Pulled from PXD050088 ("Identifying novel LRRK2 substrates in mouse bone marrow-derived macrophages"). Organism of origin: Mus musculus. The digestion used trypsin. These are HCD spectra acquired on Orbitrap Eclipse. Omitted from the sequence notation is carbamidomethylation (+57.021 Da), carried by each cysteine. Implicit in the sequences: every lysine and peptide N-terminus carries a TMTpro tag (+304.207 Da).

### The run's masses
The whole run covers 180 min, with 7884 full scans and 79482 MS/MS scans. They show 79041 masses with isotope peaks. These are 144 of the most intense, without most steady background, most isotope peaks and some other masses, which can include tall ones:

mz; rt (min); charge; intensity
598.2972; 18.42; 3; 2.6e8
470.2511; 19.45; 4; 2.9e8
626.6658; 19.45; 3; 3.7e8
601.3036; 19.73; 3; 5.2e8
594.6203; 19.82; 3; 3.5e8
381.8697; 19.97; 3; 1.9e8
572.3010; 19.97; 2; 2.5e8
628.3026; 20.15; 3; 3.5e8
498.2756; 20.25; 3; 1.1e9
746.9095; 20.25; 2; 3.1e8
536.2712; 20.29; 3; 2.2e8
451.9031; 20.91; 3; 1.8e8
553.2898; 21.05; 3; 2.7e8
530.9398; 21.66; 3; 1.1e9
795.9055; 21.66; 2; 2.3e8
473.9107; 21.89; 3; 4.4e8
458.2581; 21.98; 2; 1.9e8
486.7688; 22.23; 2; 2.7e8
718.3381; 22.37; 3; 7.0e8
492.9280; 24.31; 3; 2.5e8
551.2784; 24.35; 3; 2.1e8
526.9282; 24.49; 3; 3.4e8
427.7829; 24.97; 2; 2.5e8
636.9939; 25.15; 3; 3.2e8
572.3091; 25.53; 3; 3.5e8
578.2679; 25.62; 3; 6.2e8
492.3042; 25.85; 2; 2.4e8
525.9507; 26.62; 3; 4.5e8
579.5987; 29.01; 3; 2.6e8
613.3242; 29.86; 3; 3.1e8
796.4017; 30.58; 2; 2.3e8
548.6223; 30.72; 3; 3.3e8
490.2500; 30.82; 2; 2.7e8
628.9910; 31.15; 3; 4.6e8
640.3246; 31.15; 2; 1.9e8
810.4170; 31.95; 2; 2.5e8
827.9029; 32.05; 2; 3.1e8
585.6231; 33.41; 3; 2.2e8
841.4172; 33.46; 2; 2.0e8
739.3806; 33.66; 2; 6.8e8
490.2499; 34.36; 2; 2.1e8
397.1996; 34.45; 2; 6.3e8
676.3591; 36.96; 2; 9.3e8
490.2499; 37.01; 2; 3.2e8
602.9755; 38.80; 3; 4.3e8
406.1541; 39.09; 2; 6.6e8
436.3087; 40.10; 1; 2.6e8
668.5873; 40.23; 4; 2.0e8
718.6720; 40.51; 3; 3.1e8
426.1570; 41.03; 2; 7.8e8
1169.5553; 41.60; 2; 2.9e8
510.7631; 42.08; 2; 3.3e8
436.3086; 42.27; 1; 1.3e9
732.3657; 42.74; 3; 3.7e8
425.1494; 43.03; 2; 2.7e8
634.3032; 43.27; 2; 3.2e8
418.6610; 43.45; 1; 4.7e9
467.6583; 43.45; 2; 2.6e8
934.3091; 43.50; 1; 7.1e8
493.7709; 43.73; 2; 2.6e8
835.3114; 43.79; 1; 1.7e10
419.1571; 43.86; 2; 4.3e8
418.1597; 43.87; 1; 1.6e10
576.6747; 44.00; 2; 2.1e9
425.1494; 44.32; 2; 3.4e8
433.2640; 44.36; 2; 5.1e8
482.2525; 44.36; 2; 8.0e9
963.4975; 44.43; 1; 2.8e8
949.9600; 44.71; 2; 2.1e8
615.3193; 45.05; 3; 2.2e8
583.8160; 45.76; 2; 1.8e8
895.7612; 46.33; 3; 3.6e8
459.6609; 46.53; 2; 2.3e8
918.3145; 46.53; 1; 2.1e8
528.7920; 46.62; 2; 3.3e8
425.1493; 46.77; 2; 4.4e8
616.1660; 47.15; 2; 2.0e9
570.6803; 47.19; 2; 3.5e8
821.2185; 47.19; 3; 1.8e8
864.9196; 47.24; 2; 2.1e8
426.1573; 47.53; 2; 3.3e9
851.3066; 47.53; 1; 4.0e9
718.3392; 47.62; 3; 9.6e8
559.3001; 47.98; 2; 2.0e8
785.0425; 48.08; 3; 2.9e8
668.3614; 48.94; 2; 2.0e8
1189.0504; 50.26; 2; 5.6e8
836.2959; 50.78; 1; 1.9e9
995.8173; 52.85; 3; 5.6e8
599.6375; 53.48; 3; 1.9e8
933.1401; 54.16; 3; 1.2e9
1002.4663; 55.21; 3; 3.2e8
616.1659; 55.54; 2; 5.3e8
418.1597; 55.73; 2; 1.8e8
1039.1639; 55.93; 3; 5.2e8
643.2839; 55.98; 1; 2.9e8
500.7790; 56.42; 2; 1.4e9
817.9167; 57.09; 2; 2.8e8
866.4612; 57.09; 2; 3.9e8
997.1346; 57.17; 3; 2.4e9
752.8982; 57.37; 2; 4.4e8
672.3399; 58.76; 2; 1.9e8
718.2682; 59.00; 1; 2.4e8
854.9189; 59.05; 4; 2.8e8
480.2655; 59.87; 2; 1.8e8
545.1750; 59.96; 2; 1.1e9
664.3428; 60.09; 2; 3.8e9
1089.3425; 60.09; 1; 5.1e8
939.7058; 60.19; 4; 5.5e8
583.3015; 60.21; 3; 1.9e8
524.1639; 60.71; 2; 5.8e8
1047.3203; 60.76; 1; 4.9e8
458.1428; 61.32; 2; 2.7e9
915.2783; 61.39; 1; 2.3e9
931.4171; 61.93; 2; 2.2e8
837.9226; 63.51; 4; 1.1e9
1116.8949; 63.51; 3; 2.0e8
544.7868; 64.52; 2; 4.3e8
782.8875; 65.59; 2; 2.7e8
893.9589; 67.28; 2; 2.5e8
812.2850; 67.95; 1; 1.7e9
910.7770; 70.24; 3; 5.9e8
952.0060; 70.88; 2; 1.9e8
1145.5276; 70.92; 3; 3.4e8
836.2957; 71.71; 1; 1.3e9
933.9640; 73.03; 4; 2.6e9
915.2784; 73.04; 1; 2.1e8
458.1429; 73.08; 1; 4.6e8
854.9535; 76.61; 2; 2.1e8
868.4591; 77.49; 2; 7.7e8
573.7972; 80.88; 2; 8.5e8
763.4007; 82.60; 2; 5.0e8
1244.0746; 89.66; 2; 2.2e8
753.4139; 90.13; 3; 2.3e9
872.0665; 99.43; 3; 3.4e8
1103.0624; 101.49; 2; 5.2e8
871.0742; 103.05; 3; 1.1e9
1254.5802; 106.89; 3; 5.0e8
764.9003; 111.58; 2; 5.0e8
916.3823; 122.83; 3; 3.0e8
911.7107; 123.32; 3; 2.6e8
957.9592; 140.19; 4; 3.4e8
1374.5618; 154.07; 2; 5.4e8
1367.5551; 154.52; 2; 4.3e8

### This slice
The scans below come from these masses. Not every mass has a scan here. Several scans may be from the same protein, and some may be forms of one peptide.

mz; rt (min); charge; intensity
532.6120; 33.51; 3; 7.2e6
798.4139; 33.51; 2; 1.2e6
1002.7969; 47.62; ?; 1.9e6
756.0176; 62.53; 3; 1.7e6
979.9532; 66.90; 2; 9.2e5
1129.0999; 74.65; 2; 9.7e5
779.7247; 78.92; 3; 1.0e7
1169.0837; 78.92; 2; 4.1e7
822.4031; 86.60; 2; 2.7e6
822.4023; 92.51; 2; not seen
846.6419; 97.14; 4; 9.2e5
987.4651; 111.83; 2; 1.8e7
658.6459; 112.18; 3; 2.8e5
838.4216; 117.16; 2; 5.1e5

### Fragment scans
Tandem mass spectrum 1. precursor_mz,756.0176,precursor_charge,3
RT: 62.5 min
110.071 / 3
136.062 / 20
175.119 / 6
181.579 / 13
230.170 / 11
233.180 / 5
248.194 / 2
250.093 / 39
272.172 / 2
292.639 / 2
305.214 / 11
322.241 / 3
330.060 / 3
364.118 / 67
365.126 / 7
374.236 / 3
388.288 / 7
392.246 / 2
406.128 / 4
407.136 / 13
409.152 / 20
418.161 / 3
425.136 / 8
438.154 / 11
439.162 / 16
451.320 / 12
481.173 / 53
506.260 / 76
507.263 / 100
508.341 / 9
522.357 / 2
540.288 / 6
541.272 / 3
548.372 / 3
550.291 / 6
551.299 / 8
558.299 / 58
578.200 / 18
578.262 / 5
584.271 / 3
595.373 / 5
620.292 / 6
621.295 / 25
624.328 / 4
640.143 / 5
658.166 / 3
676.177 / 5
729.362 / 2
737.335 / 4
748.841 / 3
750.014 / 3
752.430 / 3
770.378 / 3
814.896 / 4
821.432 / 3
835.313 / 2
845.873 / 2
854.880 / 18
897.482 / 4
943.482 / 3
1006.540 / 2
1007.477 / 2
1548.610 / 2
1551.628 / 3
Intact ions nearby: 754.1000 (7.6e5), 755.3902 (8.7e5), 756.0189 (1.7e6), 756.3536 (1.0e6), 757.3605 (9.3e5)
What it could be:
- SQTAEERY[Phospho]FPDPTQGR, probability 90%
Source protein: Tyrosine-protein kinase Fgr (Fgr, P14234)
Interpreted peaks:
175.119 → y(1)
558.299 → y(5)
770.378 → y(7)
392.246 → b(1)
821.432 → b(5)
748.841 → b(9)++
854.880 → b(11)++
540.288 → y(5)-H2O
541.272 → y(5)-NH3
845.873 → b(11)-H2O++
750.014 → parent-H2O+++
305.214 → cleaved tag

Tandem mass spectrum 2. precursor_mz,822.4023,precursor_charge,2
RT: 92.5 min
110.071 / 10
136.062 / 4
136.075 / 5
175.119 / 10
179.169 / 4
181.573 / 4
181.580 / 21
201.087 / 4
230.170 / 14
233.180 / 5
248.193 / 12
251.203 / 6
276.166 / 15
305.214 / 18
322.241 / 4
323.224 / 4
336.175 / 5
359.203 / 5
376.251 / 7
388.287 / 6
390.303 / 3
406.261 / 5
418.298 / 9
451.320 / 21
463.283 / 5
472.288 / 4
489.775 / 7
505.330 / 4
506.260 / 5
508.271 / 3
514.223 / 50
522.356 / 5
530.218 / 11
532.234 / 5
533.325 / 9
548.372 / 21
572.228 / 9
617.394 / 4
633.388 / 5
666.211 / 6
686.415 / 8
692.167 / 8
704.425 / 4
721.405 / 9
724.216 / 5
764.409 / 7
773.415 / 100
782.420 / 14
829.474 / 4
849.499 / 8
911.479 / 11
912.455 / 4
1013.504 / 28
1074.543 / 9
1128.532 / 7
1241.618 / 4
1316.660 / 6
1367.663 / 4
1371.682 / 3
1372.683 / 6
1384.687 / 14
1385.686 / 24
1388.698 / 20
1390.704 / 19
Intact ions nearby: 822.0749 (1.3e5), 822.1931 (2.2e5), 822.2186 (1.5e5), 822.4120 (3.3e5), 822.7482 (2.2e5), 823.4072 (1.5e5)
What it could be:
- LDTGGYYIT[Phospho]TR, probability 95%
Source protein: Tyrosine-protein kinase Fgr (Fgr, P14234)
Interpreted peaks:
175.119 → y(1)
276.166 → y(2)
418.298 → b(1)
533.325 → b(2)
911.479 → b(6)
1074.543 → b(7)
359.203 → y(3)-H3PO4
472.288 → y(4)-H3PO4
912.455 → y(8)-H3PO4
1013.504 → y(9)-H3PO4
1128.532 → y(10)-H3PO4
390.303 → a(1)
505.330 → a(2)
773.415 → parent-H3PO4++
136.075 → immonium Y
305.214 → cleaved tag

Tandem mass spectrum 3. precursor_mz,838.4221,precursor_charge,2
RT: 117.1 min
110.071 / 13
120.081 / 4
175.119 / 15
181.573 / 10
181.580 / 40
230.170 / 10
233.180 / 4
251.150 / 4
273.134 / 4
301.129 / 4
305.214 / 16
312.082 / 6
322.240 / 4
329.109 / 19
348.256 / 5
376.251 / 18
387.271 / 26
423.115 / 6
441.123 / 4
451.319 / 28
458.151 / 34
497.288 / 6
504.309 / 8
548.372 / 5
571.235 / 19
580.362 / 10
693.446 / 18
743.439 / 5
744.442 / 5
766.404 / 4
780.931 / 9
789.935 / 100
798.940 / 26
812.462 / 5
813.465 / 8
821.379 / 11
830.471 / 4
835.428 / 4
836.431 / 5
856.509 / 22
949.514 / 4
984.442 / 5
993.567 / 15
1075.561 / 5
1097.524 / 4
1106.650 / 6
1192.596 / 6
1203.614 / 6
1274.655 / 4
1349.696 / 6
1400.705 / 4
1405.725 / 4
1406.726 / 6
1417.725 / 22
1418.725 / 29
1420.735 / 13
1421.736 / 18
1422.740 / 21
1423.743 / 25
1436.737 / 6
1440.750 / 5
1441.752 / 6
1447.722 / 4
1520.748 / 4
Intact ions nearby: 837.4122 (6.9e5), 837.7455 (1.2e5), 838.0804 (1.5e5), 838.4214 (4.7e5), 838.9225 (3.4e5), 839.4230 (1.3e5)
What it could be:
- AQFDS[Phospho]IQDLVR, probability 90%
Source protein: Tyrosine-protein kinase Fgr (Fgr, P14234)
Interpreted peaks:
175.119 → y(1)
387.271 → y(3)
743.439 → y(6)
376.251 → b(1)
504.309 → b(2)
766.404 → b(4)
812.462 → y(7)-H3PO4
835.428 → b(5)-H3PO4
348.256 → a(1)
120.081 → immonium F
305.214 → cleaved tag

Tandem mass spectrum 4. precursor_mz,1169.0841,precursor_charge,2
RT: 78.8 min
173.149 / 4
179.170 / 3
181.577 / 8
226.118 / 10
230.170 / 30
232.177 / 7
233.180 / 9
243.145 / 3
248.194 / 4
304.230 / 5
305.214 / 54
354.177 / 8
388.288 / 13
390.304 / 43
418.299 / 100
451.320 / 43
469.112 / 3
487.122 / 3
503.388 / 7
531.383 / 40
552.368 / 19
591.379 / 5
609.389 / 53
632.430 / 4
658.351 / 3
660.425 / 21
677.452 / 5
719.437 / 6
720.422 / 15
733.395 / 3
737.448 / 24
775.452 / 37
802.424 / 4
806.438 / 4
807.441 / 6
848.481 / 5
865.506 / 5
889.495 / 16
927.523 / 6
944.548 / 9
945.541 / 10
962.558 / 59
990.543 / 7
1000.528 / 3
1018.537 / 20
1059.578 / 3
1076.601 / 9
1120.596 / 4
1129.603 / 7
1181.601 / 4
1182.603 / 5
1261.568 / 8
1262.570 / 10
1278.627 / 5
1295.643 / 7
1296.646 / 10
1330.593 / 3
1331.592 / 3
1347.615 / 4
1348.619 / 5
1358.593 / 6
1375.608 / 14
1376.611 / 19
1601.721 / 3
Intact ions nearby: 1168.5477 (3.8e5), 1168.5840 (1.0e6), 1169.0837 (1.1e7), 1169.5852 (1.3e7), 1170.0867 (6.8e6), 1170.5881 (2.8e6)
What it could be:
- LIEDNEY[Phospho]NPQQGTK, probability 99%
Source protein: Tyrosine-protein kinase Fgr (Fgr, P14234)
Interpreted peaks:
451.320 → y(1)
552.368 → y(2)
609.389 → y(3)
737.448 → y(4)
865.506 → y(5)
962.558 → y(6)
1076.601 → y(7)
418.299 → b(1)
531.383 → b(2)
660.425 → b(3)
775.452 → b(4)
889.495 → b(5)
1018.537 → b(6)
1261.568 → b(7)
1375.608 → b(8)
591.379 → y(3)-H2O
719.437 → y(4)-H2O
720.422 → y(4)-NH3
848.481 → y(5)-NH3
944.548 → y(6)-H2O
945.541 → y(6)-NH3
1059.578 → y(7)-NH3
1000.528 → b(6)-H2O
1358.593 → b(8)-NH3
390.304 → a(1)
503.388 → a(2)
632.430 → a(3)
990.543 → a(6)
1347.615 → a(8)
226.118 → internal PQ
354.177 → internal PQQ
469.112 → internal NEY[Phospho]-H2O
487.122 → internal NEY[Phospho]
305.214 → cleaved tag
1262.570 → b(7) M+1
1348.619 → a(8) M+1
1376.611 → b(8) M+1

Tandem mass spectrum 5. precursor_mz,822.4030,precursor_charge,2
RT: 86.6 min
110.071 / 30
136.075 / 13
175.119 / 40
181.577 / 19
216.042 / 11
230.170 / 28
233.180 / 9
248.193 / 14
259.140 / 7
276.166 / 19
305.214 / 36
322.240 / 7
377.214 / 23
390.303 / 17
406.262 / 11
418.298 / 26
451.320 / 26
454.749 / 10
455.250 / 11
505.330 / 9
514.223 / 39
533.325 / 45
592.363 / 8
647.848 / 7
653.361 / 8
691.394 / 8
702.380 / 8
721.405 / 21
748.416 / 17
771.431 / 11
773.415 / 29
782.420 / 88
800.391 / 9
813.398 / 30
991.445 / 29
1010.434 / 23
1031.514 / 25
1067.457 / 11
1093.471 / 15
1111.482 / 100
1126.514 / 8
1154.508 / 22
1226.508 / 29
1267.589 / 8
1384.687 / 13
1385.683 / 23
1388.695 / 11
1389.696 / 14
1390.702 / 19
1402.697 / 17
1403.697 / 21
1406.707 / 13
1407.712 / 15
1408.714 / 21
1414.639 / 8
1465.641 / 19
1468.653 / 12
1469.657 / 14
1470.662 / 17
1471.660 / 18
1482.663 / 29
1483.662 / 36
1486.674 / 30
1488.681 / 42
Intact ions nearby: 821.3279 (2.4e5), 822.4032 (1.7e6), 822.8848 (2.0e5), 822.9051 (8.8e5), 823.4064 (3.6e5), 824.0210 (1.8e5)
The same precursor as scan 2, but 6 min earlier. A modification may sit on another residue here, which would move the fragments between the two sites. Recurring here: that scan's b(1), b(2), y(1) and y(2).
What it could be:
- LDTGGY[Phospho]YITTR, probability 99%
Source protein: Tyrosine-protein kinase Fgr (Fgr, P14234)
Interpreted peaks:
175.119 → y(1)
276.166 → y(2)
377.214 → y(3)
653.361 → y(5)
1010.434 → y(8)
1111.482 → y(9)
1226.508 → y(10)
418.298 → b(1)
533.325 → b(2)
691.394 → b(4)
748.416 → b(5)
991.445 → b(6)
1154.508 → b(7)
1267.589 → b(8)
259.140 → y(2)-NH3
1093.471 → y(9)-H2O
390.303 → a(1)
505.330 → a(2)
1126.514 → a(7)
773.415 → parent-H3PO4++
813.398 → parent-H2O++
136.075 → immonium Y
216.042 → immonium Y(ph)
305.214 → cleaved tag

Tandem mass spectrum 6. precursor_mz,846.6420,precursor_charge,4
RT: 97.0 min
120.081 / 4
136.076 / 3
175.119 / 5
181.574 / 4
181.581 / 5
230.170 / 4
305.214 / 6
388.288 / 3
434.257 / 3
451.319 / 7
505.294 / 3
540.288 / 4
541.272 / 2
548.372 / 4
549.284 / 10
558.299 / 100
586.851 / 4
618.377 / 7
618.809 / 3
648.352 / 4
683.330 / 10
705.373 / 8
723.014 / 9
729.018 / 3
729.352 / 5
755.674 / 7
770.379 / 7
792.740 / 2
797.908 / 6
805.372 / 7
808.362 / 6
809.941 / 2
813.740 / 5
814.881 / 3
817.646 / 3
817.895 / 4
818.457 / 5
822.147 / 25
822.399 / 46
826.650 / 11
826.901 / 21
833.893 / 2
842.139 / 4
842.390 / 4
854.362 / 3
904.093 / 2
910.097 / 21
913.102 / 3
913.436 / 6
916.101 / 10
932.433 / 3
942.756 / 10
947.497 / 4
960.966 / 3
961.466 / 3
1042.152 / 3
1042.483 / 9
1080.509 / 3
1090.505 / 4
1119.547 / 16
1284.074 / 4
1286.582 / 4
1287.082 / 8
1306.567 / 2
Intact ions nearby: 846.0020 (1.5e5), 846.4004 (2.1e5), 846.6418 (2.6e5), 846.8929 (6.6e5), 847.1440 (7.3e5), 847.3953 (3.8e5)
Against scan 1, this peptide measures about 1117.51 Da heavier. Recurring here: that scan's y(1), y(5) and y(7).
What it could be:
- EDVGLEGDFRS[Phospho]QTAEERYFPDPTQGR, probability 95%
- EDVGLEGDFRSQT[Phospho]AEERYFPDPTQGR, probability 5%
Source protein: Tyrosine-protein kinase Fgr (Fgr, P14234)
Interpreted peaks for the leading candidate:
175.119 → y(1)
558.299 → y(5)
770.379 → y(7)
1080.509 → y(9)
618.809 → y(10)++
683.330 → y(11)++
833.893 → y(14)++
755.674 → y(18)+++
434.257 → b(1)
549.284 → b(2)
648.352 → b(3)
705.373 → b(4)
818.457 → b(5)
947.497 → b(6)
1119.547 → b(8)
942.756 → b(21)+++
540.288 → y(5)-H2O
541.272 → y(5)-NH3
932.433 → y(16)-H3PO4++
960.966 → b(15)-H3PO4++
822.147 → parent-H3PO4++++
842.139 → parent-H2O++++
842.390 → parent-NH3++++
120.081 → immonium F
136.076 → immonium Y
305.214 → cleaved tag
822.399 → parent-H3PO4++++ M+1
961.466 → b(15)-H3PO4++ M+1

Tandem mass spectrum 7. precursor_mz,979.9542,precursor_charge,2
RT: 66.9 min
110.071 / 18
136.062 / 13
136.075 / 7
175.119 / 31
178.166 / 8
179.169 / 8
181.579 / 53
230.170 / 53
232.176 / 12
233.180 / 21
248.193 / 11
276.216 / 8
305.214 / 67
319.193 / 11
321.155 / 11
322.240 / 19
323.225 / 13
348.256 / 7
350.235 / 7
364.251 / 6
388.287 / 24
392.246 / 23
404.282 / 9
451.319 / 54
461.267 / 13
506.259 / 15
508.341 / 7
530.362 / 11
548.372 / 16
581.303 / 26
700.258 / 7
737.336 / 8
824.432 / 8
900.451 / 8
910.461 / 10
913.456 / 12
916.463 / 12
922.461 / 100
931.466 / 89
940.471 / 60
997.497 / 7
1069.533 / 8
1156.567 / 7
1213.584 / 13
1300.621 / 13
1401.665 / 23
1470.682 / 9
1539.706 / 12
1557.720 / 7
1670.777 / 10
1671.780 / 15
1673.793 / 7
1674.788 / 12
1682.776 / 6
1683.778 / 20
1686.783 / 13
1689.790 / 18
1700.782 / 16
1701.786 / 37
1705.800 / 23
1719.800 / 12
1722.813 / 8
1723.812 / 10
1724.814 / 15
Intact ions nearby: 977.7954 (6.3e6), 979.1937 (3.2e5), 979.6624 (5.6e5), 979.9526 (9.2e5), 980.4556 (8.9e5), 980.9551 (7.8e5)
What it could be:
- SS[Phospho]TSGSASSLESGVYR, probability 55%
- SSTS[Phospho]GSASSLESGVYR, probability 20%
- SST[Phospho]SGSASSLESGVYR, probability 10%
- SSTSGS[Phospho]ASSLESGVYR, probability 5%
Source protein: G2 and S phase-expressed protein 1 (Gtse1, Q8R080)
Interpreted peaks for the leading candidate:
175.119 → y(1)
581.303 → y(5)
910.461 → y(8)
997.497 → y(9)
392.246 → b(1)
321.155 → y(2)-NH3
461.267 → b(2)-H3PO4
364.251 → a(1)
136.075 → immonium Y
305.214 → cleaved tag

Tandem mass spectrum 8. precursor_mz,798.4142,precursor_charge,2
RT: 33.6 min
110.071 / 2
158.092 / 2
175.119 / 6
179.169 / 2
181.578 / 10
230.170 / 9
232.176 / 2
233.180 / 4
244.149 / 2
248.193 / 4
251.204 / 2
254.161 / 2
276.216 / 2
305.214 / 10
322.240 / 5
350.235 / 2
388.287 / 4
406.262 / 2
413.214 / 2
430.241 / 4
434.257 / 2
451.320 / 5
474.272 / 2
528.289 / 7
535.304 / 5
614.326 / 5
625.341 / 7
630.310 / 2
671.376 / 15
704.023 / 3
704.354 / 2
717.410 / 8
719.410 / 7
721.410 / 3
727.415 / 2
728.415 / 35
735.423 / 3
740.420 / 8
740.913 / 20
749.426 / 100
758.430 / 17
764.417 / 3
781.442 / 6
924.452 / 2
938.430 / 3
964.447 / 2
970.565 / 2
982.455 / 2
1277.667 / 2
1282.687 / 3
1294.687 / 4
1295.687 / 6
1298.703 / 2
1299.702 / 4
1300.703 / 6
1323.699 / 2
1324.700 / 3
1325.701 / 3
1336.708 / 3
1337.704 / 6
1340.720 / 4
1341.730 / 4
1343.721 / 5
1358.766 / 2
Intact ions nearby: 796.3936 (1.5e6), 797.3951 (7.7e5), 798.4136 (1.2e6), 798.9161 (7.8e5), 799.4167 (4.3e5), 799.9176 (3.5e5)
What it could be:
- TELS[Phospho]PRPGAAGR, probability 90%
Source protein: Translation initiation factor eIF2B subunit delta (Eif2b4, Q61749)
Interpreted peaks:
175.119 → y(1)
528.289 → y(6)
781.442 → y(8)
406.262 → b(1)
535.304 → b(2)
158.092 → y(1)-NH3
764.417 → y(8)-NH3
717.410 → b(4)-H3PO4
970.565 → b(6)-H3PO4
749.426 → parent-H3PO4++
305.214 → cleaved tag

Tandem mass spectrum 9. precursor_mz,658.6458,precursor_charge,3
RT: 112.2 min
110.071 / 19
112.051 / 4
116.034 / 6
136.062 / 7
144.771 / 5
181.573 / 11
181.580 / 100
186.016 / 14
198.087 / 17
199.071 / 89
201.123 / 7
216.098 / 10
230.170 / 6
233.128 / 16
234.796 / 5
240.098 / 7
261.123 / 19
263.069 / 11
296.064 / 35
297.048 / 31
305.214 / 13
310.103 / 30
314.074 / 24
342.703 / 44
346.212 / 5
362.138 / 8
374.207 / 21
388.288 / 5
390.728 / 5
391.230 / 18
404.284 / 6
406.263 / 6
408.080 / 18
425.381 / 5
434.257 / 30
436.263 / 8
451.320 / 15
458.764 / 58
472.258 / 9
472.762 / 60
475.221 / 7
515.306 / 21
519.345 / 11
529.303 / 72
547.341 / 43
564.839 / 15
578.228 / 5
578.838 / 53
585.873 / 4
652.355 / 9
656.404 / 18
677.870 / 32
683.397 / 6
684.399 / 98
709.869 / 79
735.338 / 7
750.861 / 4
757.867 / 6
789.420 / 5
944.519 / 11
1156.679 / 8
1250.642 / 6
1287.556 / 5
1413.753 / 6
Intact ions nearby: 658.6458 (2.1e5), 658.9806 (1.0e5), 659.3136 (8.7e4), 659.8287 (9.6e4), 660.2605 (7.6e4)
What it could be:
- EIHPYLVM[Oxidation]DLEQS[Phospho], probability 99%
Source protein: Apoptosis-associated speck-like protein containing a CARD (Pycard, Q9EPB4)
Interpreted peaks:
186.016 → y(1)
314.074 → y(2)
434.257 → b(1)
547.341 → b(2)
684.399 → b(3)
342.703 → b(3)++
391.230 → b(4)++
944.519 → b(5)
472.762 → b(5)++
529.303 → b(6)++
578.838 → b(7)++
652.355 → b(8)++
709.869 → b(9)++
216.098 → y(2)-H3PO4
296.064 → y(2)-H2O
297.048 → y(2)-NH3
406.263 → a(1)
519.345 → a(2)
656.404 → a(3)
233.128 → internal PY-CO
261.123 → internal PY
263.069 → internal M[Oxidation]D
362.138 → internal VM[Oxidation]D
374.207 → internal PYL
475.221 → internal LVM[Oxidation]D
735.338 → internal PYLVM[Oxidation]D
110.071 → immonium H
305.214 → cleaved tag

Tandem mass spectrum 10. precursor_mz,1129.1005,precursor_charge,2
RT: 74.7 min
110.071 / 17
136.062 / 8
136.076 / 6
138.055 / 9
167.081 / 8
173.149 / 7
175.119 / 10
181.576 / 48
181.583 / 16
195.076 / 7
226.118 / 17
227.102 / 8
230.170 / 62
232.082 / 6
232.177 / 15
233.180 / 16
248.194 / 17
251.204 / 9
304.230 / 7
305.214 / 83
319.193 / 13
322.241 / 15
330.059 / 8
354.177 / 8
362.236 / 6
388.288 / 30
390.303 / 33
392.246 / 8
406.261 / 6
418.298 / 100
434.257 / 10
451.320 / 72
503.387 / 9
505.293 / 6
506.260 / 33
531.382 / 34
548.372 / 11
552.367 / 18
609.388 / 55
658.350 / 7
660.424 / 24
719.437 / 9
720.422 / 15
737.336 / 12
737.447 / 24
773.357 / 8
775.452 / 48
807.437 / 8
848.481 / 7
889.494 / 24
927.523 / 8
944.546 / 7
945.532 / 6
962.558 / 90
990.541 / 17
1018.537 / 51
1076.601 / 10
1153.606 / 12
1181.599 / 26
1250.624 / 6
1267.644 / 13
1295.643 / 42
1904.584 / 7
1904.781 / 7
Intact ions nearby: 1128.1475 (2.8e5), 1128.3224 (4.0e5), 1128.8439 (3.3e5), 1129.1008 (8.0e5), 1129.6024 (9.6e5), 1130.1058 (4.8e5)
Against scan 4, the neutral mass is about 79.97 Da lighter. Recurring here: that scan's b(5), b(6), y(1), y(2), y(3), y(4), y(6) and y(7). Shifted by that mass: scan 4's b(7) to 1181.599, b(8) to 1295.643.
What it could be:
- LIEDNEYNPQQGTK, probability 99%
Source protein: Tyrosine-protein kinase Fgr (Fgr, P14234)
Interpreted peaks:
451.320 → y(1)
552.367 → y(2)
609.388 → y(3)
737.447 → y(4)
962.558 → y(6)
1076.601 → y(7)
418.298 → b(1)
531.382 → b(2)
660.424 → b(3)
775.452 → b(4)
889.494 → b(5)
1018.537 → b(6)
1181.599 → b(7)
1295.643 → b(8)
719.437 → y(4)-H2O
720.422 → y(4)-NH3
848.481 → y(5)-NH3
944.546 → y(6)-H2O
945.532 → y(6)-NH3
390.303 → a(1)
503.387 → a(2)
990.541 → a(6)
1153.606 → a(7)
1267.644 → a(8)
226.118 → internal PQ
354.177 → internal PQQ
136.076 → immonium Y
305.214 → cleaved tag

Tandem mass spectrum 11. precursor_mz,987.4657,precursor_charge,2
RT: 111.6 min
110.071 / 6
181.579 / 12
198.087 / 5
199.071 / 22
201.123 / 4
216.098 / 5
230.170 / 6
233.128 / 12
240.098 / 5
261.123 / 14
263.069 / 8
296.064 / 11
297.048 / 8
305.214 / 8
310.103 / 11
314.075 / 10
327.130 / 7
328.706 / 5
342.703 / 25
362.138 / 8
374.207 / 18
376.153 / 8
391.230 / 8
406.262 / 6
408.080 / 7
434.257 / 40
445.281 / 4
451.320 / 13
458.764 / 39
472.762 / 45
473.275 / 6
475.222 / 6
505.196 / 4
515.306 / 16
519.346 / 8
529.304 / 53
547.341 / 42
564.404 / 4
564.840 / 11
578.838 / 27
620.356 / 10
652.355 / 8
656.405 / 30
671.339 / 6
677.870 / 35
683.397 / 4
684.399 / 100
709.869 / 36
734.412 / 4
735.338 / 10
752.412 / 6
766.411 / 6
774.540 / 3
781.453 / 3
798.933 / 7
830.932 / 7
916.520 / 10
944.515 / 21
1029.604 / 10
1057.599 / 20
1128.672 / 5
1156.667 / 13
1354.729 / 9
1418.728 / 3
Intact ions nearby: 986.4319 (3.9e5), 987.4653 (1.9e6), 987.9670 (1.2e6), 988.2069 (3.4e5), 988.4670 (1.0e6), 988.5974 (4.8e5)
The same neutral mass as scan 9, at another charge. The peaks in common include scan 9's b(2), b(3), b(5), b(6)++, b(7)++, b(8)++, b(9)++ and y(2).
What it could be:
- EIHPYLVM[Oxidation]DLEQS[Phospho], probability 99%
Source protein: Apoptosis-associated speck-like protein containing a CARD (Pycard, Q9EPB4)
Interpreted peaks:
314.075 → y(2)
434.257 → b(1)
547.341 → b(2)
684.399 → b(3)
781.453 → b(4)
944.515 → b(5)
1057.599 → b(6)
529.304 → b(6)++
1156.667 → b(7)
578.838 → b(7)++
652.355 → b(8)++
1418.728 → b(9)
709.869 → b(9)++
766.411 → b(10)++
830.932 → b(11)++
216.098 → y(2)-H3PO4
296.064 → y(2)-H2O
297.048 → y(2)-NH3
1354.729 → b(9)-CH4SO
406.262 → a(1)
519.346 → a(2)
656.405 → a(3)
916.520 → a(5)
1029.604 → a(6)
1128.672 → a(7)
233.128 → internal PY-CO
261.123 → internal PY
263.069 → internal M[Oxidation]D
362.138 → internal VM[Oxidation]D
374.207 → internal PYL
376.153 → internal M[Oxidation]DL
473.275 → internal PYLV
475.222 → internal LVM[Oxidation]D
505.196 → internal M[Oxidation]DLE
735.338 → internal PYLVM[Oxidation]D
110.071 → immonium H
305.214 → cleaved tag

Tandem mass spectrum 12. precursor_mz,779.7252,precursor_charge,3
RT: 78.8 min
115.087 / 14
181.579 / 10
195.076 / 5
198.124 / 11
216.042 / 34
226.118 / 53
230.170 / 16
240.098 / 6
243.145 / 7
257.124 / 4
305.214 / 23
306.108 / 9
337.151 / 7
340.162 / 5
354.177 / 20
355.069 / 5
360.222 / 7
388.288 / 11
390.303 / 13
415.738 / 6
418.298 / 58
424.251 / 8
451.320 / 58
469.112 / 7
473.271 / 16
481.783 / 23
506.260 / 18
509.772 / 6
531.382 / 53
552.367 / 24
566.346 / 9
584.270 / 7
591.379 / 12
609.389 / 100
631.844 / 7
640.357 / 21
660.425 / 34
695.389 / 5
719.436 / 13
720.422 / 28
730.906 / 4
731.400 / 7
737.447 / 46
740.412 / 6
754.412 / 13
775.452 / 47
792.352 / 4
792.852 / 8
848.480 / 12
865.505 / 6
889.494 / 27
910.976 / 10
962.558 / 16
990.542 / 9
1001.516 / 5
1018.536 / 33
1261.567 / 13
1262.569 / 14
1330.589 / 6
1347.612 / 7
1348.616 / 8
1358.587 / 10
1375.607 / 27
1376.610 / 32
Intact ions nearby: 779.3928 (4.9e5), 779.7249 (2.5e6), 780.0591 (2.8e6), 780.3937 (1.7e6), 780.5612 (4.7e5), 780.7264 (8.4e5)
Same neutral mass as scan 4, at another charge and at about the same time. The peaks in common include that scan's b(7), b(8), y(1), y(2), y(3), y(4), y(5) and y(6).
What it could be:
- LIEDNEY[Phospho]NPQQGTK, probability 99%
Source protein: Tyrosine-protein kinase Fgr (Fgr, P14234)
Interpreted peaks:
451.320 → y(1)
552.367 → y(2)
609.389 → y(3)
737.447 → y(4)
865.505 → y(5)
962.558 → y(6)
481.783 → y(6)++
418.298 → b(1)
531.382 → b(2)
660.425 → b(3)
775.452 → b(4)
889.494 → b(5)
1018.536 → b(6)
1261.567 → b(7)
1375.607 → b(8)
591.379 → y(3)-H2O
719.436 → y(4)-H2O
720.422 → y(4)-NH3
360.222 → y(4)-H2O++
848.480 → y(5)-NH3
424.251 → y(5)-H2O++
473.271 → y(6)-NH3++
1001.516 → b(6)-NH3
1358.587 → b(8)-NH3
390.303 → a(1)
990.542 → a(6)
1347.612 → a(8)
198.124 → internal PQ-CO
226.118 → internal PQ
257.124 → internal QQ
340.162 → internal NPQ
354.177 → internal PQQ
216.042 → immonium Y(ph)
305.214 → cleaved tag
1262.569 → b(7) M+1
1348.616 → a(8) M+1
1376.610 → b(8) M+1

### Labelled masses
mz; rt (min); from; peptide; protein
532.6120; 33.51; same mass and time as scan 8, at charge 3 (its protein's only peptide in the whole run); TELS[Phospho]PRPGAAGR; Eif2b4 (rests on one peptide)
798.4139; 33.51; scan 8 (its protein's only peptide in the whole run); TELS[Phospho]PRPGAAGR; Eif2b4 (rests on one peptide)
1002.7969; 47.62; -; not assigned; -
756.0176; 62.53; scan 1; SQTAEERY[Phospho]FPDPTQGR; Fgr
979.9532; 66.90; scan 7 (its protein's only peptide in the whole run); SS[Phospho]TSGSASSLESGVYR (site uncertain); Gtse1 (rests on one peptide)
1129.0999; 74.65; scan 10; LIEDNEYNPQQGTK; Fgr
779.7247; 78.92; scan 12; LIEDNEY[Phospho]NPQQGTK; Fgr
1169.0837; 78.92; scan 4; LIEDNEY[Phospho]NPQQGTK; Fgr
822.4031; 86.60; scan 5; LDTGGY[Phospho]YITTR; Fgr
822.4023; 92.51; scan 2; LDTGGYYIT[Phospho]TR; Fgr
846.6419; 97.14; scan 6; EDVGLEGDFRS[Phospho]QTAEERYFPDPTQGR (site uncertain); Fgr
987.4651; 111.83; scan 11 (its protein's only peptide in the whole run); EIHPYLVM[Oxidation]DLEQS[Phospho]; Pycard (rests on one peptide)
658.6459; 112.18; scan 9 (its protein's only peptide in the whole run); EIHPYLVM[Oxidation]DLEQS[Phospho]; Pycard (rests on one peptide)
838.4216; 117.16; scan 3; AQFDS[Phospho]IQDLVR; Fgr

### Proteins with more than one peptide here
- Scans 1, 2, 3, 4, 5, 6, 10 and 12: 5 peptides of Tyrosine-protein kinase Fgr (Fgr, P14234). These scans cover residues 15-40, 191-212 and 394-407 of its 517 residues.